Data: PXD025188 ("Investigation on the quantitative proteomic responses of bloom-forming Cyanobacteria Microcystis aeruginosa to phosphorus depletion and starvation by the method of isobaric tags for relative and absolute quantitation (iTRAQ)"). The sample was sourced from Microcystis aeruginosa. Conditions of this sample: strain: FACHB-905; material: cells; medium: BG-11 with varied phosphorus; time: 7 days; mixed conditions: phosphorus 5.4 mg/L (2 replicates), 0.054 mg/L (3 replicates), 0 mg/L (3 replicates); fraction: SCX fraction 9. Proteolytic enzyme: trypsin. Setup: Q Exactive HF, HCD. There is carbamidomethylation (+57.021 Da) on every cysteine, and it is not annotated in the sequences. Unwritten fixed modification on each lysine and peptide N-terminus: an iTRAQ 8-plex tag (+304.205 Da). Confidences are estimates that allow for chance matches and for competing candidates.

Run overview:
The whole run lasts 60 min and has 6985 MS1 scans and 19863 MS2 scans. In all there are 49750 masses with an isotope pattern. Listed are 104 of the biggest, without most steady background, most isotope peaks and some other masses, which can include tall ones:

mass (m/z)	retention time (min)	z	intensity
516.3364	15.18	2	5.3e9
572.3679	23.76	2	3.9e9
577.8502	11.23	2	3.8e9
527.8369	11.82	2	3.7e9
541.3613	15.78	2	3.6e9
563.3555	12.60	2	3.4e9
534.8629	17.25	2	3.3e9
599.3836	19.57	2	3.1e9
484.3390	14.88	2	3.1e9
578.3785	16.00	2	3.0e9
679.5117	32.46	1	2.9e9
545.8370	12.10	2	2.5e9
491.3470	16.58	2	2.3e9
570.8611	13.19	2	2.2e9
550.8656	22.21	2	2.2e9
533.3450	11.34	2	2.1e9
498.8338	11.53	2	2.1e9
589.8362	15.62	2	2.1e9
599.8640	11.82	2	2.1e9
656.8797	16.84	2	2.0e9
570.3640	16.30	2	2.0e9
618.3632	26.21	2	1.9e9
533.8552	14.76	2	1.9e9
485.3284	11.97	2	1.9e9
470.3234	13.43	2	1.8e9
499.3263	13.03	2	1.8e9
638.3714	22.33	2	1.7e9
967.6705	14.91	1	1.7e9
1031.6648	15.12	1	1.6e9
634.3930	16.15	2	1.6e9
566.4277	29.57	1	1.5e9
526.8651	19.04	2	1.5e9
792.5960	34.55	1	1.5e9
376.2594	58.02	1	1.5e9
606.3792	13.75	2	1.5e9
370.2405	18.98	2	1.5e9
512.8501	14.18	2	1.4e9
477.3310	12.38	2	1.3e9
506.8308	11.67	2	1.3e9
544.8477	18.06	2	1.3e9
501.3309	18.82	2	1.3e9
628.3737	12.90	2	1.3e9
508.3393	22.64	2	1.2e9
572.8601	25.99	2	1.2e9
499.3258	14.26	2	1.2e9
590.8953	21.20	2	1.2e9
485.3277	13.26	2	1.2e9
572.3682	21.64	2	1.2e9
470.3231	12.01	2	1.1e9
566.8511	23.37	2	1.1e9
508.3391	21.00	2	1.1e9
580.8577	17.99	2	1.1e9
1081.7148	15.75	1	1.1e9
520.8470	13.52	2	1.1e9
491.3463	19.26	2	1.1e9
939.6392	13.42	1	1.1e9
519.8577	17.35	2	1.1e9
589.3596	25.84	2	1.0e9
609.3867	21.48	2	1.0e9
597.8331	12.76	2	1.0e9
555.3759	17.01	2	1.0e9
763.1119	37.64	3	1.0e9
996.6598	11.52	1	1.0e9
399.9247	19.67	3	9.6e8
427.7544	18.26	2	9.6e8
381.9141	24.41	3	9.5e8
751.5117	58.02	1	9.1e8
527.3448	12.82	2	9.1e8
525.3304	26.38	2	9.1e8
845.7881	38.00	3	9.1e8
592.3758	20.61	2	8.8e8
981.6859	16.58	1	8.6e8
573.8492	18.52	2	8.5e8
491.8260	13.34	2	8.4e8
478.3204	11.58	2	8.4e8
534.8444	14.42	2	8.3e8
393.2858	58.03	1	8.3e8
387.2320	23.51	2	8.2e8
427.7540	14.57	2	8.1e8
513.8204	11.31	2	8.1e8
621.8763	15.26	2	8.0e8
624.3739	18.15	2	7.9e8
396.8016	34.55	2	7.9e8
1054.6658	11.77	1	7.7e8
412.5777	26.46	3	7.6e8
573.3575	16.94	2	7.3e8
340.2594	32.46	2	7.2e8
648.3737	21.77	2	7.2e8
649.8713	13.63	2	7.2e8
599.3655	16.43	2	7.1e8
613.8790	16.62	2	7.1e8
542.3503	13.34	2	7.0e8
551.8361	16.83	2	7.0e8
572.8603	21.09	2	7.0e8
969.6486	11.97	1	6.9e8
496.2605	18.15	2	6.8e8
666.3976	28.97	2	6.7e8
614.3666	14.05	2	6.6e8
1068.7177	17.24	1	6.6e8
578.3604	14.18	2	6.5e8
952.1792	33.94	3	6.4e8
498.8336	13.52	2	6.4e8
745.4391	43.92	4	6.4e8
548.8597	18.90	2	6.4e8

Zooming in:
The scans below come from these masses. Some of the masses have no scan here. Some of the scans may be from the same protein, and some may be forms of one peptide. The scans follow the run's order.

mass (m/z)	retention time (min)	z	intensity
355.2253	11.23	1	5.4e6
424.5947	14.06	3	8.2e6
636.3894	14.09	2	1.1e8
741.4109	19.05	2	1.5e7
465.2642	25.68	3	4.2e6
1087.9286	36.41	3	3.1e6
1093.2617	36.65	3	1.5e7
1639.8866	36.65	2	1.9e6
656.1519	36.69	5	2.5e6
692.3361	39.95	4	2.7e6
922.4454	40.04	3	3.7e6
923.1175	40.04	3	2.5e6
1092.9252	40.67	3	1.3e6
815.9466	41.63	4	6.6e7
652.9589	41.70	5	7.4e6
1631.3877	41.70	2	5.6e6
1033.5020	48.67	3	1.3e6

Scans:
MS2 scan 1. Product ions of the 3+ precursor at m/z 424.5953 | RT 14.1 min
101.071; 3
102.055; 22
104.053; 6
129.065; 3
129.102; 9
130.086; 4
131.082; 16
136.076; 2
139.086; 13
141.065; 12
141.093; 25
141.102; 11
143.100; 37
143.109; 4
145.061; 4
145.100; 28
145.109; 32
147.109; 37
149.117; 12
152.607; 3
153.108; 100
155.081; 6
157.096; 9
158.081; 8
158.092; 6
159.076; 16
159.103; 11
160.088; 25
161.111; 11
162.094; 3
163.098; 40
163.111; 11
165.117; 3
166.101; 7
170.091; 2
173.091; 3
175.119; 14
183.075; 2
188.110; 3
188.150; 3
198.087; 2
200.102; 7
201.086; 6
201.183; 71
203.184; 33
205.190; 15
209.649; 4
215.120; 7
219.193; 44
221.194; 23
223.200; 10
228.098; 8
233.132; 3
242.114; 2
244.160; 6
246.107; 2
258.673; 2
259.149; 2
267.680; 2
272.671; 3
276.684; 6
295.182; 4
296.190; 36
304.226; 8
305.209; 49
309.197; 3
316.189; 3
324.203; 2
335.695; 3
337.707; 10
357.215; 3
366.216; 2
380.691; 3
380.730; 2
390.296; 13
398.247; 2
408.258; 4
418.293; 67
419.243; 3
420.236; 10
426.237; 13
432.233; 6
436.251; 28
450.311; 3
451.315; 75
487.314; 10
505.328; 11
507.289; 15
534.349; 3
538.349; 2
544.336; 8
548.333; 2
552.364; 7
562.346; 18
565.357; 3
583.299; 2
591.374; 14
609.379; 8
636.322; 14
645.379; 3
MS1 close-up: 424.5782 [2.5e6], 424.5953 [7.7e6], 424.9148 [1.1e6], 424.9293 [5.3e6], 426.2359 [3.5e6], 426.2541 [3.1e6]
Assignments:
451.315	y1 +K
552.364	y2 +T
276.684	y2^2+
609.379	y3 +G
418.293	b1 +L
505.328	b2 +S
562.346	b3 +G
267.680	y2-18^2+
591.374	y3-18
296.190	y3-18^2+
487.314	b2-18
544.336	b3-18
645.379	b4-18
390.296	a1
534.349	a3
228.098	SGT-18 internal
246.107	SGT internal
305.209	tag ion
Possible identities:
1. LSGTGTK	good, 95%
From: phosphoglucomutase (alpha-D-glucose-1,6-bisphosphate-dependent) (MAE_52320, B0JY16)

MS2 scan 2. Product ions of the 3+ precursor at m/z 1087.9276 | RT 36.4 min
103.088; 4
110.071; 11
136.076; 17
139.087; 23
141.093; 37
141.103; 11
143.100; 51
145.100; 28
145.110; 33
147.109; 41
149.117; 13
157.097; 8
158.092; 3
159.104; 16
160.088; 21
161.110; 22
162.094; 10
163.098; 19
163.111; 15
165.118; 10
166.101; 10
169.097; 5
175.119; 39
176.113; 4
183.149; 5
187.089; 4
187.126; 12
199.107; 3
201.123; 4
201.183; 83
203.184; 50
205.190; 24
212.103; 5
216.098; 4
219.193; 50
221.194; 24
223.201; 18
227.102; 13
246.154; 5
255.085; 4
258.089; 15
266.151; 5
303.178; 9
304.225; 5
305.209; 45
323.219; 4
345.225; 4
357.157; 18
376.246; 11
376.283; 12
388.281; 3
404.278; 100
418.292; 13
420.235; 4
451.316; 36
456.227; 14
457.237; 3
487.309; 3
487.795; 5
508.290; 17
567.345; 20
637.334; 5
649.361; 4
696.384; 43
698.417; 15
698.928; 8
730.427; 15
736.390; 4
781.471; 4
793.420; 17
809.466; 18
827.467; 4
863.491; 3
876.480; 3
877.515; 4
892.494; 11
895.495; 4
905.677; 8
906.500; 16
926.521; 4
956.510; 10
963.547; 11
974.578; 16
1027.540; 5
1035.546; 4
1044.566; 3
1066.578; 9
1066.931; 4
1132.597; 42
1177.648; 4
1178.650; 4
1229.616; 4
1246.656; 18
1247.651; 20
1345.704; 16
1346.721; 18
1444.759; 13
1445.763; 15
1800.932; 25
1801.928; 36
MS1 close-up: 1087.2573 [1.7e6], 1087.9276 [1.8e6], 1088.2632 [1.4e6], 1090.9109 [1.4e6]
Assignments:
175.119	y1 +R
246.154	y2 +A
345.225	y3 +V
508.290	y4 +Y
637.334	y5 +E
736.390	y6 +V
793.420	y7 +G
906.500	y8 +L
1345.704	y12
1444.759	y13 +V
404.278	b1 +V
567.345	b2 +Y
696.384	b3 +E
1177.648	b15^2+
158.092	y1-17
376.283	a1
136.076	Y immonium
305.209	tag ion
1445.763	y13 13C
Possible identities:
1. VYEVMSKPCIVINPDLGVEYVAR at M+2	firm, 98%
From: CP12 polypeptide (MAE_59170, B0JJ31)

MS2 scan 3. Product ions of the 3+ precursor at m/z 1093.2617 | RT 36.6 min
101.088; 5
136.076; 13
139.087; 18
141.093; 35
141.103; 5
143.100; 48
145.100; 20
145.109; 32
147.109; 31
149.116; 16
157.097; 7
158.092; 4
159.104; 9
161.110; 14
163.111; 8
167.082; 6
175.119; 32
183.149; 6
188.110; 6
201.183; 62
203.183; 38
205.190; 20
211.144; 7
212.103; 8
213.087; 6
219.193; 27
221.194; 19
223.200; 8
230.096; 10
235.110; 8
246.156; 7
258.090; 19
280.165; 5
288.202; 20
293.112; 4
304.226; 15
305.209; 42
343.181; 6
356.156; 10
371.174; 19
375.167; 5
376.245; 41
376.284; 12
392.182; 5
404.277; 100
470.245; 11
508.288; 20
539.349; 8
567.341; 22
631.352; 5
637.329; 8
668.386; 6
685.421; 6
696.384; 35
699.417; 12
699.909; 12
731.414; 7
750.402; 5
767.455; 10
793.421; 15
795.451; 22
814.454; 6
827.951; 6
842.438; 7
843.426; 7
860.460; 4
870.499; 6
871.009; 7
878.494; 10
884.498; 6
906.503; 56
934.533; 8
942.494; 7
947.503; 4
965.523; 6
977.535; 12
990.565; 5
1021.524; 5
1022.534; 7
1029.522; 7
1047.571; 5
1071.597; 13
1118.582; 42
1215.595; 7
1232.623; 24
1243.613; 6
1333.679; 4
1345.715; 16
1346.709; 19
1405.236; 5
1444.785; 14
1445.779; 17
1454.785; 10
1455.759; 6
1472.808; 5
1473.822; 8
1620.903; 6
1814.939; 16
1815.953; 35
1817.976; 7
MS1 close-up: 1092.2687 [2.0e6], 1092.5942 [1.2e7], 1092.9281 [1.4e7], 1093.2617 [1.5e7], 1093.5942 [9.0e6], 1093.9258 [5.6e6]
Assignments:
175.119	y1 +R
246.156	y2 +A
508.288	y4 +YV
637.329	y5 +E
793.421	y7 +GV
906.503	y8 +L
1021.524	y9 +D
1118.582	y10 +P
1232.623	y11 +N
1345.715	y12 +I
1444.785	y13 +V
1814.939	y16 +PCI
404.277	b1 +V
567.341	b2 +Y
696.384	b3 +E
795.451	b4 +V
942.494	b5 +M(ox)
1029.522	b6 +S
731.414	b7^2+ +K
158.092	y1-17
1215.595	y11-17
1346.709	y21-17^2+
878.494	b5-64
965.523	b6-64
376.284	a1
539.349	a2
668.386	a3
767.455	a4
371.174	PCI internal
392.182	YEV internal
470.245	PCIV internal
136.076	Y immonium
1022.534	y9 13C
1445.779	y13 13C
1815.953	y16 13C
Possible identities:
1. VYEVM(ox)SKPCIVINPDLGVEYVAR at M+2	firm, 99%
From: CP12 polypeptide (MAE_59170, B0JJ31)

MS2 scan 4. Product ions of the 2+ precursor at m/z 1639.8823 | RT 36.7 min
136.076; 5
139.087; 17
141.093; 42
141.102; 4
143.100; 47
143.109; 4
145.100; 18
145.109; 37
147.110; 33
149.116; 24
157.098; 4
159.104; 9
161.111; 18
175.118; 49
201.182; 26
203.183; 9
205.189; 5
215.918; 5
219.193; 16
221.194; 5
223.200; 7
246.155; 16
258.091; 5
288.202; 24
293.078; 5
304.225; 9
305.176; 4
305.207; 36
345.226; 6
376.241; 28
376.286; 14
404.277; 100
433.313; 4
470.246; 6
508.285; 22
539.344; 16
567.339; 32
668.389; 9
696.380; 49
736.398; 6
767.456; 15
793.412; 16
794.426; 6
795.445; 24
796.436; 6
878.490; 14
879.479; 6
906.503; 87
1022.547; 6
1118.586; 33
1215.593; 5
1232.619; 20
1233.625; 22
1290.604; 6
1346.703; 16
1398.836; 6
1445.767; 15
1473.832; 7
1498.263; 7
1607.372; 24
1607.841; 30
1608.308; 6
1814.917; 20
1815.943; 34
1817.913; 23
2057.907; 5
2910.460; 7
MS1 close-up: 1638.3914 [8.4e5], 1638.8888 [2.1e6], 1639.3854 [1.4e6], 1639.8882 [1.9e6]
Assignments:
175.118	y1 +R
246.155	y2 +A
345.226	y3 +V
508.285	y4 +Y
736.398	y6 +VE
793.412	y7 +G
906.503	y8 +L
1118.586	y10 +PD
1232.619	y11 +N
1814.917	y16
404.277	b1 +V
567.339	b2 +Y
696.380	b3 +E
795.445	b4 +V
1215.593	y11-17
1346.703	y21-17^2+
878.490	b5-64
376.286	a1
539.344	a2
668.389	a3
767.456	a4
157.098	GV internal
258.091	PC internal
136.076	Y immonium
1233.625	y11 13C
Possible identities:
1. VYEVM(ox)SKPCIVINPDLGVEYVAR at M+3	good, 95%
2. VYEVM(ox)SKPCIVIN(deam)PDLGVEYVAR at M+2	speculative, 5%
From: CP12 polypeptide (MAE_59170, B0JJ31)

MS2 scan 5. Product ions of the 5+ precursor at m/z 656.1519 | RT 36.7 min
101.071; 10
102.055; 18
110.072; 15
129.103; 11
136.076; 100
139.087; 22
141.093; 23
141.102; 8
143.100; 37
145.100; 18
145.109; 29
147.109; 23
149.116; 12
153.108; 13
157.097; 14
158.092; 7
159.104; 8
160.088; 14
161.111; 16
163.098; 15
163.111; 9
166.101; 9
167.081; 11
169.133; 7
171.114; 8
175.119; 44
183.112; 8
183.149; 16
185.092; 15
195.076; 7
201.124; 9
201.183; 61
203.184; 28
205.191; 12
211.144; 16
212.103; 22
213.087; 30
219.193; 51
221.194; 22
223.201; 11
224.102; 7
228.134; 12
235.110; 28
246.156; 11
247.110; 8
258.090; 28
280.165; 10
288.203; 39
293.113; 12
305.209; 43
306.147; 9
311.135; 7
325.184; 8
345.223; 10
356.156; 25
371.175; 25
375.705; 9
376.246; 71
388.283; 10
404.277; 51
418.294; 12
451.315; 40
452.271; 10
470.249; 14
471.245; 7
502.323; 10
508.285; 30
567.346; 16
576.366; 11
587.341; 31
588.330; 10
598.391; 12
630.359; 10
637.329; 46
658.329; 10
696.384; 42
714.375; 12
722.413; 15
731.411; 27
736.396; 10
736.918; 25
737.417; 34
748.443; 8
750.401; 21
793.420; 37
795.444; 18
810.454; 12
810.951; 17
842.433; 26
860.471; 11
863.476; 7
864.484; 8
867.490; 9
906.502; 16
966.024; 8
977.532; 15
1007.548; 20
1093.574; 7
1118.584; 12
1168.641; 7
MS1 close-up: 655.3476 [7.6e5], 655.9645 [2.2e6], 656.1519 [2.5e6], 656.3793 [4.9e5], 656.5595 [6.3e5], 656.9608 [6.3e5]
Assignments:
175.119	y1 +R
246.156	y2 +A
345.223	y3 +V
508.285	y4 +Y
637.329	y5 +E
736.396	y6 +V
793.420	y7 +G
906.502	y8 +L
1118.584	y10 +PD
404.277	b1 +V
567.346	b2 +Y
696.384	b3 +E
795.444	b4 +V
731.411	b7^2+ +M(ox)SK
966.024	b11^2+
158.092	y1-17
714.375	y13-18^2+
722.413	b7-18^2+
371.175	PCI internal
102.055	E immonium
136.076	Y immonium
Possible identities:
1. VYEVM(ox)SKPCIVIN(deam)PDLGVEYVAR	fair, 65%
2. VYEVM(ox)SKPCIVINPDLGVEYVAR at M+1	speculative, 25%
From: CP12 polypeptide (MAE_59170, B0JJ31)

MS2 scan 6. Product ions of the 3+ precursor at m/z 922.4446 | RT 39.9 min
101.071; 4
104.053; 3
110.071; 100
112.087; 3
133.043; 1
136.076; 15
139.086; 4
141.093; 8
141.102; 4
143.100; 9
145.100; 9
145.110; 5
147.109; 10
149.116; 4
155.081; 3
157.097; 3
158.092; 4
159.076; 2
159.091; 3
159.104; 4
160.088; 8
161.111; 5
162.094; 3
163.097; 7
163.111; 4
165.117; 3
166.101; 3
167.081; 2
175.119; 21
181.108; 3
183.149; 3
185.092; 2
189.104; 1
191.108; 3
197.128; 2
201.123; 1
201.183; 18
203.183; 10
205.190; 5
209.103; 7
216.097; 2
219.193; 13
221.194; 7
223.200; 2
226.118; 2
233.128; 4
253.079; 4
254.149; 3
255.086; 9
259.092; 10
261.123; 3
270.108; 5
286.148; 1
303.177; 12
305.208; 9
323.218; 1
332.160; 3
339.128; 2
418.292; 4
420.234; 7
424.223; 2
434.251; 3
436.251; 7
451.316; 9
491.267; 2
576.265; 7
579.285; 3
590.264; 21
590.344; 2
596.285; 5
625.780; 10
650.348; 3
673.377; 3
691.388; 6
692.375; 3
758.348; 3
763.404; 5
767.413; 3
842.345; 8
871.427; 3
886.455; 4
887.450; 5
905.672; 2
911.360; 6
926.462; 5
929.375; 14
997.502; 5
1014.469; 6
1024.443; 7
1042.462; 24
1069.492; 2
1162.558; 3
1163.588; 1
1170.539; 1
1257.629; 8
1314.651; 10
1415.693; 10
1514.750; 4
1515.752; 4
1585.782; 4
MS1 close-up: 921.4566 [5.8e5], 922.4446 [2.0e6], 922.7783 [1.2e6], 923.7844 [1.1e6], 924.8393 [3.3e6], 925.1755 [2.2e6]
Assignments:
175.119	y1 +R
303.177	y2 +Q
579.285	y4 +FE
692.375	y5 +I
763.404	y6 +A
926.462	y7 +Y
997.502	y8 +A
1257.629	y10 +PY
1314.651	y11 +G
1415.693	y12 +T
1514.750	y13 +V
1585.782	y14 +A
436.251	b1 +M
596.285	b2 +C
842.345	b4 +MD
929.375	b5 +S
1042.462	b6 +L
590.264	b7^2+ +H
625.780	b8^2+ +A
158.092	y1-17
286.148	y2-17
911.360	b5-18
1024.443	b6-18
1014.469	a6
155.081	GP internal
159.076	TG internal
181.108	HA-28 internal
201.123	SL internal
209.103	HA internal
233.128	PY-28 internal
261.123	PY internal
332.160	PYA internal
101.071	Q immonium
104.053	M immonium
110.071	H immonium
112.087	R-17 immonium
133.043	C(cam) immonium
136.076	Y immonium
1515.752	y13 13C
Possible identities:
1. MCMDSLHAVTGPYAYAIFEQR at M+1	firm, 99%
From: phosphoglucomutase (alpha-D-glucose-1,6-bisphosphate-dependent) (MAE_52320, B0JY16)

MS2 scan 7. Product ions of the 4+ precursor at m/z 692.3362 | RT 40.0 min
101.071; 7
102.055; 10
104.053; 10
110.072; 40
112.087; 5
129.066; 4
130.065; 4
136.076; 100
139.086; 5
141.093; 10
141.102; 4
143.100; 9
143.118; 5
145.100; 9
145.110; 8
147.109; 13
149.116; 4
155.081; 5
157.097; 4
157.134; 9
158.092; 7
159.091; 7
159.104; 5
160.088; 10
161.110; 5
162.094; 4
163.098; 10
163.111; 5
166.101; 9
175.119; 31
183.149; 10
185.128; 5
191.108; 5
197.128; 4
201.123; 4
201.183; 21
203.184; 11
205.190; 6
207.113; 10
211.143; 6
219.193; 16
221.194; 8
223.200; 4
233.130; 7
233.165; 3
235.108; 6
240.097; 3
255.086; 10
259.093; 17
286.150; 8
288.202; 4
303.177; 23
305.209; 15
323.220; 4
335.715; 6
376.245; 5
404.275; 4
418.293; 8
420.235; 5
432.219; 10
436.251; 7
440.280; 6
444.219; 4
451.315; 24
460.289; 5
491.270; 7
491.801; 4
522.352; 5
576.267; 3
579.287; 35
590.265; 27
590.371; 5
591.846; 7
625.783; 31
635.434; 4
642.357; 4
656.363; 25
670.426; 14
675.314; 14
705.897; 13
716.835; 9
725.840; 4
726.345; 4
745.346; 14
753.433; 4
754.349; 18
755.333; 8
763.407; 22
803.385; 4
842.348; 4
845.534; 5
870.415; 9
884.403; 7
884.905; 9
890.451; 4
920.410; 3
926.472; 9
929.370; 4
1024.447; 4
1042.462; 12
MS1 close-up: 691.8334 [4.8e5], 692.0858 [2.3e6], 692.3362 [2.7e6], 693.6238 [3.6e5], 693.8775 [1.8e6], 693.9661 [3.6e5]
Assignments:
175.119	y1 +R
303.177	y2 +Q
432.219	y3 +E
579.287	y4 +F
763.407	y6 +AI
926.472	y7 +Y
436.251	b1 +M
842.348	b4 +CMD
929.370	b5 +S
1042.462	b6 +L
590.265	b7^2+ +H
625.783	b8^2+ +A
675.314	b9^2+ +V
725.840	b10^2+ +T
754.349	b11^2+ +G
884.403	b13^2+ +PY
158.092	y1-17
286.150	y2-17
1024.447	b6-18
716.835	b10-18^2+
745.346	b11-18^2+
155.081	GP internal
157.134	AI-28 internal
185.128	AI internal
201.123	SL internal
207.113	YA-28 internal
235.108	YA internal
101.071	Q immonium
102.055	E immonium
104.053	M immonium
110.072	H immonium
112.087	R-17 immonium
136.076	Y immonium
305.209	tag ion
726.345	b10^2+ 13C
884.905	b13^2+ 13C
Possible identities:
1. MCMDSLHAVTGPYAYAIFEQR at M+2	firm, 99%
From: phosphoglucomutase (alpha-D-glucose-1,6-bisphosphate-dependent) (MAE_52320, B0JY16)

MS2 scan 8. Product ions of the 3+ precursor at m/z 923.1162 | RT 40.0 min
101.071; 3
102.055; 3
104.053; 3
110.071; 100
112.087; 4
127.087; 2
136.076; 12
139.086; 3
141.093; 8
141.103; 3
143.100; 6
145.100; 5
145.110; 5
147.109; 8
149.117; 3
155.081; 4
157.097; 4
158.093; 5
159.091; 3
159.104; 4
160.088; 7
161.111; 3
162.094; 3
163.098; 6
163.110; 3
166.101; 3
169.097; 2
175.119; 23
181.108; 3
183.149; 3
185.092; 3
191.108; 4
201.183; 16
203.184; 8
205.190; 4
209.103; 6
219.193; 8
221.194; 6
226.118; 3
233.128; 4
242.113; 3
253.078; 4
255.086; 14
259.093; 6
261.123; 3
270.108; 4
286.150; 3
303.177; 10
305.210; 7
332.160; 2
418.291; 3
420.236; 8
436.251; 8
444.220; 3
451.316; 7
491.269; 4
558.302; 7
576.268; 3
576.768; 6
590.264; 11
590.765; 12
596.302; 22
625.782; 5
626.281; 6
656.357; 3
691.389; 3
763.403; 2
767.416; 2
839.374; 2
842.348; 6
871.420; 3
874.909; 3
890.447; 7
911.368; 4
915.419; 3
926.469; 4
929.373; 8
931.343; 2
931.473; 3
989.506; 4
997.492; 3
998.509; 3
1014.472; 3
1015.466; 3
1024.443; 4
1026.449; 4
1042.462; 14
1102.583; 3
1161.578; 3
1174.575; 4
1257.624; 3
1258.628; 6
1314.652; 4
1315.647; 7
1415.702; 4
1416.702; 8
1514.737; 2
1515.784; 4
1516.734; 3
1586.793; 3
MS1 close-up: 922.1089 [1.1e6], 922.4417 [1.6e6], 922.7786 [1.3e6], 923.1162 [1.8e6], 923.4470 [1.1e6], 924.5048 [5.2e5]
Assignments:
175.119	y1 +R
303.177	y2 +Q
763.403	y6
926.469	y7 +Y
997.492	y8 +A
1257.624	y10 +PY
1314.652	y11 +G
1415.702	y12 +T
1514.737	y13 +V
436.251	b1 +M
842.348	b4 +CMD
929.373	b5 +S
1042.462	b6 +L
590.264	b7^2+ +H
625.782	b8^2+ +A
158.093	y1-17
286.150	y2-17
911.368	b5-18
1024.443	b6-18
1014.472	a6
332.160	PYA internal
101.071	Q immonium
102.055	E immonium
104.053	M immonium
110.071	H immonium
112.087	R-17 immonium
136.076	Y immonium
305.210	tag ion
590.765	b7^2+ 13C
626.281	b8^2+ 13C
1258.628	y10 13C
1315.647	y11 13C
1416.702	y12 13C
Possible identities:
1. MCMDSLHAVTGPYAYAIFEQR at M+3	firm, 99%
From: phosphoglucomutase (alpha-D-glucose-1,6-bisphosphate-dependent) (MAE_52320, B0JY16)

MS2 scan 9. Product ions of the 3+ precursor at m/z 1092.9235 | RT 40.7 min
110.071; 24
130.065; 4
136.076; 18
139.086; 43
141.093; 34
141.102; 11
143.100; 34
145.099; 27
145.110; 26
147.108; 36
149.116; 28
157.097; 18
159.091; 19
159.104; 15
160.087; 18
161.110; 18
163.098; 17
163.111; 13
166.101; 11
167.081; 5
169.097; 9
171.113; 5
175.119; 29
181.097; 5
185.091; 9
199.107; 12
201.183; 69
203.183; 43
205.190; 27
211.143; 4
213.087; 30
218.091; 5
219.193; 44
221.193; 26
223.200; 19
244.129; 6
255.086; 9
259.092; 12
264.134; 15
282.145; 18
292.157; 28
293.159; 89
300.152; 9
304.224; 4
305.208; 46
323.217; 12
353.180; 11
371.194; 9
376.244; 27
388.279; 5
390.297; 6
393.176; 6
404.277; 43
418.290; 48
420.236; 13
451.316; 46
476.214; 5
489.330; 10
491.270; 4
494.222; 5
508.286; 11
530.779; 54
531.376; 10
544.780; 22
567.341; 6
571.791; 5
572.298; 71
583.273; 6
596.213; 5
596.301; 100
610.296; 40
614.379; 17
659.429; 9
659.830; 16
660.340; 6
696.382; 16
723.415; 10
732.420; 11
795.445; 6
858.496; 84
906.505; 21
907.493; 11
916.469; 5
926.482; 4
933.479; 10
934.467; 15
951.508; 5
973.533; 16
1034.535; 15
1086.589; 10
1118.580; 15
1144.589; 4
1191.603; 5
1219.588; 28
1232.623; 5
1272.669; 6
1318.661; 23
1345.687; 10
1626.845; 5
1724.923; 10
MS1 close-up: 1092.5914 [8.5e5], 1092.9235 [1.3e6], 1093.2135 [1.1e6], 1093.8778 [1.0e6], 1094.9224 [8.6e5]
Assignments:
175.119	y1 +R
508.286	y4 +YVA
906.505	y8
1118.580	y10 +PD
1232.623	y11 +N
1345.687	y12 +I
404.277	b1 +V
567.341	b2 +Y
696.382	b3 +E
795.445	b4 +V
907.493	b10-18^2+
1086.589	precursor-18^3+
136.076	Y immonium
305.208	tag ion
Possible identities:
1. VYEVM(ox)SKPCIVINPDLGVEYVAR at M+1	good, 85%
From: CP12 polypeptide (MAE_59170, B0JJ31)

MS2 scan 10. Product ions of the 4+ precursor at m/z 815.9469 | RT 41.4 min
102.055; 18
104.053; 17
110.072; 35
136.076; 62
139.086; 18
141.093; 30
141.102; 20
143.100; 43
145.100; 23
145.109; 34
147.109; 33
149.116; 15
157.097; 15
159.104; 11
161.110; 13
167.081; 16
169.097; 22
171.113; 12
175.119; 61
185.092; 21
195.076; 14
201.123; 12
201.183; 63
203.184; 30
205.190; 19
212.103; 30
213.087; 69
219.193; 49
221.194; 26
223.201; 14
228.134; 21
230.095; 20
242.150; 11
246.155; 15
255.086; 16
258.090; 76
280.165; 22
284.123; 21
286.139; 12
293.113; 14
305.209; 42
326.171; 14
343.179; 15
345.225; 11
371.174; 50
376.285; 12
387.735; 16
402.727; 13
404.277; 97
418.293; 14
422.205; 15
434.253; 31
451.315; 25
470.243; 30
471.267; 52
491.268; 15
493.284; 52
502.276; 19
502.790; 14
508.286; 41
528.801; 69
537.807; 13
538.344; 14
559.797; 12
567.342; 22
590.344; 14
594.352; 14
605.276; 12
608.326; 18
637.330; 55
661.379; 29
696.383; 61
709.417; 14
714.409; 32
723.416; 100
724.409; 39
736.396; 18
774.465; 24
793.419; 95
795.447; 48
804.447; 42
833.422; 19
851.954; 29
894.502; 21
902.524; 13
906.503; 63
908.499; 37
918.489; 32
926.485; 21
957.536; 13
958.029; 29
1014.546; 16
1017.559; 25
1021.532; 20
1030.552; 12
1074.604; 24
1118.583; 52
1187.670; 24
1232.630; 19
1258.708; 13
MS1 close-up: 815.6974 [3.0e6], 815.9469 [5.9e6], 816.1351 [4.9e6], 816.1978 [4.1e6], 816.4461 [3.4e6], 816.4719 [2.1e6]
Assignments:
175.119	y1 +R
246.155	y2 +A
345.225	y3 +V
508.286	y4 +Y
637.330	y5 +E
736.396	y6 +V
793.419	y7 +G
906.503	y8 +L
1021.532	y9 +D
1118.583	y10 +P
559.797	y10^2+
1232.630	y11 +N
404.277	b1 +V
567.342	b2 +Y
696.383	b3 +E
795.447	b4 +V
926.485	b5 +M
723.416	b7^2+ +SK
851.954	b9^2+ +PC
908.499	b10^2+ +I
958.029	b11^2+ +V
491.268	y4-17
714.409	b7-18^2+
376.285	a1
286.139	DLG internal
326.171	PDL internal
371.174	PCI internal
470.243	PCIV internal
102.055	E immonium
104.053	M immonium
136.076	Y immonium
Possible identities:
1. VYEVMSKPCIVINPDLGVEYVAR at M+1	firm, 98%
From: CP12 polypeptide (MAE_59170, B0JJ31)

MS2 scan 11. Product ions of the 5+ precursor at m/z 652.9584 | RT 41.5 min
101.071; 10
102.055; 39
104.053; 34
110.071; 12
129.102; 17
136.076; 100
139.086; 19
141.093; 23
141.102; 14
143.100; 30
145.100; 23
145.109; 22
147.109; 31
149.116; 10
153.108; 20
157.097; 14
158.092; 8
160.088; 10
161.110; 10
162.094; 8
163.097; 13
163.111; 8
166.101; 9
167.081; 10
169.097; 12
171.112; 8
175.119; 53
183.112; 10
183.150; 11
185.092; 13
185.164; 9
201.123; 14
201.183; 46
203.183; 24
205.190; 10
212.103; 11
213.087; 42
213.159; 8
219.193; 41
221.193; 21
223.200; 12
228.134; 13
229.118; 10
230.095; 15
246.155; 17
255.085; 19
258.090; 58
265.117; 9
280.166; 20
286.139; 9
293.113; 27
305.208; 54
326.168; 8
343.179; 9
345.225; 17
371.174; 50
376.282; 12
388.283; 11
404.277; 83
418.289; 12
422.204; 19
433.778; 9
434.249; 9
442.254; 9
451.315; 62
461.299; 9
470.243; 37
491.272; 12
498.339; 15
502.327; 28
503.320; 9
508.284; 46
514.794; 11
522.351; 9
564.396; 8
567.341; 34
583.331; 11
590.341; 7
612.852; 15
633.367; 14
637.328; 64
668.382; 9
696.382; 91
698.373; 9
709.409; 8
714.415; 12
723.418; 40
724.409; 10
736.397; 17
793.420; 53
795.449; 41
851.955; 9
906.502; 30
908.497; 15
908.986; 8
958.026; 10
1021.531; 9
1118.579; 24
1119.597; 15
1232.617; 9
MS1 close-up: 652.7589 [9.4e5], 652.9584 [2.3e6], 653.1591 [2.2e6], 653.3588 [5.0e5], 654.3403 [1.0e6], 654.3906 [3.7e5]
Assignments:
175.119	y1 +R
246.155	y2 +A
345.225	y3 +V
508.284	y4 +Y
637.328	y5 +E
736.397	y6 +V
793.420	y7 +G
906.502	y8 +L
1021.531	y9 +D
1118.579	y10 +P
1232.617	y11 +N
404.277	b1 +V
567.341	b2 +Y
696.382	b3 +E
795.449	b4 +V
723.418	b7^2+ +MSK
851.955	b9^2+ +PC
908.497	b10^2+ +I
958.026	b11^2+ +V
158.092	y1-17
714.415	b7-18^2+
376.282	a1
668.382	a3
286.139	DLG internal
326.168	PDL internal
371.174	PCI internal
470.243	PCIV internal
102.055	E immonium
104.053	M immonium
136.076	Y immonium
Possible identities:
1. VYEVMSKPCIVINPDLGVEYVAR at M+1	good, 95%
From: CP12 polypeptide (MAE_59170, B0JJ31)

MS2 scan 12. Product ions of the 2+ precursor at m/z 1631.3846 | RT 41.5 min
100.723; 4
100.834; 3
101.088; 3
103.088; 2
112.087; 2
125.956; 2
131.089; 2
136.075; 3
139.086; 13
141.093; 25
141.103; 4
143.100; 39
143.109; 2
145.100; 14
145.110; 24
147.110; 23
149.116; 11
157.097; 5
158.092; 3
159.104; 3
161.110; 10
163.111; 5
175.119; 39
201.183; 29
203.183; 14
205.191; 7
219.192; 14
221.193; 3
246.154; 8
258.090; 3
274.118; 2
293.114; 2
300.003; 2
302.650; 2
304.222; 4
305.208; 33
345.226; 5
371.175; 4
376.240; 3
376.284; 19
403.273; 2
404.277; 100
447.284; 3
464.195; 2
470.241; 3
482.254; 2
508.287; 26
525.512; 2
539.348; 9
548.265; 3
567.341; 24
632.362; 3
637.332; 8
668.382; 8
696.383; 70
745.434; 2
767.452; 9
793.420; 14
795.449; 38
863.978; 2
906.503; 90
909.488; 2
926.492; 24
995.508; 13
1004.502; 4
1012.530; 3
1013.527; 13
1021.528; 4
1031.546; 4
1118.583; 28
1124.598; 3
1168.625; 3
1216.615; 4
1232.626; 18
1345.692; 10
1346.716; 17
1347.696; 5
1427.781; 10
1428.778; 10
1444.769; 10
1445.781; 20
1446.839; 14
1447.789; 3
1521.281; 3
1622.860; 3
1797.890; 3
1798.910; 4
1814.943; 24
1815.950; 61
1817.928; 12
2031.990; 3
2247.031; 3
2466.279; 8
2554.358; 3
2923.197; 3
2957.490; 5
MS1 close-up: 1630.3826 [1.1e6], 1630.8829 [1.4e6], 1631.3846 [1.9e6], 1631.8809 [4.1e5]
Assignments:
175.119	y1 +R
246.154	y2 +A
345.226	y3 +V
508.287	y4 +Y
637.332	y5 +E
793.420	y7 +GV
906.503	y8 +L
1021.528	y9 +D
1118.583	y10 +P
1232.626	y11 +N
1345.692	y12 +I
1444.769	y13 +V
1814.943	y16 +PCI
404.277	b1 +V
567.341	b2 +Y
696.383	b3 +E
795.449	b4 +V
926.492	b5 +M
1013.527	b6 +S
158.092	y1-17
1004.502	y9-17
1797.890	y16-17
995.508	b6-18
1168.625	b15-18^2+
376.284	a1
539.348	a2
668.382	a3
157.097	GV internal
258.090	PC internal
293.114	YE internal
371.175	PCI internal
470.241	PCIV internal
112.087	R-17 immonium
136.075	Y immonium
1445.781	y13 13C
1815.950	y16 13C
Possible identities:
1. VYEVMSKPCIVINPDLGVEYVAR at M+2	firm, 99%
From: CP12 polypeptide (MAE_59170, B0JJ31)

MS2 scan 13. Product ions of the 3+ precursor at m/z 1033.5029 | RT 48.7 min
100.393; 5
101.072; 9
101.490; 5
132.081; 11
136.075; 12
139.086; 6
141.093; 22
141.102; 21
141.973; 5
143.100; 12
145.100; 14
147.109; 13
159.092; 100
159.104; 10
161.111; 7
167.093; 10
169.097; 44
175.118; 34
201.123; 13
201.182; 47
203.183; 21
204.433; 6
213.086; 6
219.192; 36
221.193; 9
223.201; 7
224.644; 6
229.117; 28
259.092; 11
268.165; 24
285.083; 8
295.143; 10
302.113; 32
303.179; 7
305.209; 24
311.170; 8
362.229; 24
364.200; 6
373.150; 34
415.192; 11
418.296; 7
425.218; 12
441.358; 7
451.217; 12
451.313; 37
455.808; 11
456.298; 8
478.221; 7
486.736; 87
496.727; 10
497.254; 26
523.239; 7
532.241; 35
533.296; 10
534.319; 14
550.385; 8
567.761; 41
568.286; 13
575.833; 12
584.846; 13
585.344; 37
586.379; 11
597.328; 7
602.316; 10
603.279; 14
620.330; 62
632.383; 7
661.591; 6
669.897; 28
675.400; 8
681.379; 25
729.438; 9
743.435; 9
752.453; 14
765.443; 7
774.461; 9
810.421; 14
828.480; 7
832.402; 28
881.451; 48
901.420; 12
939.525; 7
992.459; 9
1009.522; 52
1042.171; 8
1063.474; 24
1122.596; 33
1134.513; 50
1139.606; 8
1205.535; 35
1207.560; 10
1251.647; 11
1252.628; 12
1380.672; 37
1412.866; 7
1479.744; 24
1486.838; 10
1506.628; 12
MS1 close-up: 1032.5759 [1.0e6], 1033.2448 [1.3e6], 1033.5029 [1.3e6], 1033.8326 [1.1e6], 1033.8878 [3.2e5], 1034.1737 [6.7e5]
Assignments:
362.229	b1 +G
533.296	b3 +GN
620.330	b4 +S
832.402	b6 +PD
992.459	b7 +C
1063.474	b8 +A
1134.513	b9 +A
1205.535	b10 +A
1009.522	y18-18^2+
602.316	b4-18
373.150	AWD internal
101.072	Q immonium
159.092	W immonium
305.209	tag ion
Possible identities:
1. GGNSPDCAAAWDVVEELQAELAHQRA	fair, 80%
From: CP12 polypeptide (MAE_59170, B0JJ31), if the peptide is right

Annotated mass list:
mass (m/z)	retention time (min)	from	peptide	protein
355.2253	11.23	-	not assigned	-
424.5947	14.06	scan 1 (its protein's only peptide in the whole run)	LSGTGTK	phosphoglucomutase (alpha-D-glucose-1,6-bisphosphate-dependent) (B0JY16) (rests on one peptide)
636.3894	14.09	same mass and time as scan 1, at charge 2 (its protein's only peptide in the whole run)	LSGTGTK	phosphoglucomutase (alpha-D-glucose-1,6-bisphosphate-dependent) (B0JY16) (rests on one peptide)
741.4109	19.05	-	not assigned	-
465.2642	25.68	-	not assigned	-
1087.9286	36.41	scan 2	VYEVMSKPCIVINPDLGVEYVAR at M+2	CP12 polypeptide (B0JJ31)
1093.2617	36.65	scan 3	VYEVM(ox)SKPCIVINPDLGVEYVAR at M+2	CP12 polypeptide (B0JJ31)
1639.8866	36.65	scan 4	VYEVM(ox)SKPCIVINPDLGVEYVAR at M+3	CP12 polypeptide (B0JJ31)
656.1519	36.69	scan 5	VYEVM(ox)SKPCIVIN(deam)PDLGVEYVAR (uncertain)	CP12 polypeptide (B0JJ31)
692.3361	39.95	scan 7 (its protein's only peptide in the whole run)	MCMDSLHAVTGPYAYAIFEQR at M+2	phosphoglucomutase (alpha-D-glucose-1,6-bisphosphate-dependent) (B0JY16) (rests on one peptide)
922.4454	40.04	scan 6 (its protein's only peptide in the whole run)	MCMDSLHAVTGPYAYAIFEQR at M+1	phosphoglucomutase (alpha-D-glucose-1,6-bisphosphate-dependent) (B0JY16) (rests on one peptide)
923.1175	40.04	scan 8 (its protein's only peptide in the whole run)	MCMDSLHAVTGPYAYAIFEQR at M+3	phosphoglucomutase (alpha-D-glucose-1,6-bisphosphate-dependent) (B0JY16) (rests on one peptide)
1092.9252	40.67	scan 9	VYEVM(ox)SKPCIVINPDLGVEYVAR at M+1	CP12 polypeptide (B0JJ31)
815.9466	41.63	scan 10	VYEVMSKPCIVINPDLGVEYVAR at M+1	CP12 polypeptide (B0JJ31)
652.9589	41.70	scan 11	VYEVMSKPCIVINPDLGVEYVAR at M+1	CP12 polypeptide (B0JJ31)
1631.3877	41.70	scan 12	VYEVMSKPCIVINPDLGVEYVAR at M+2	CP12 polypeptide (B0JJ31)
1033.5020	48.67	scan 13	GGNSPDCAAAWDVVEELQAELAHQRA (uncertain)	CP12 polypeptide (B0JJ31), if the peptide is right

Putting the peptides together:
- Scans 1, 6, 7 and 8: 2 peptides of phosphoglucomutase (alpha-D-glucose-1,6-bisphosphate-dependent) (MAE_52320, B0JY16). These scans cover residues 209-229 and 486-492 of its 544 residues.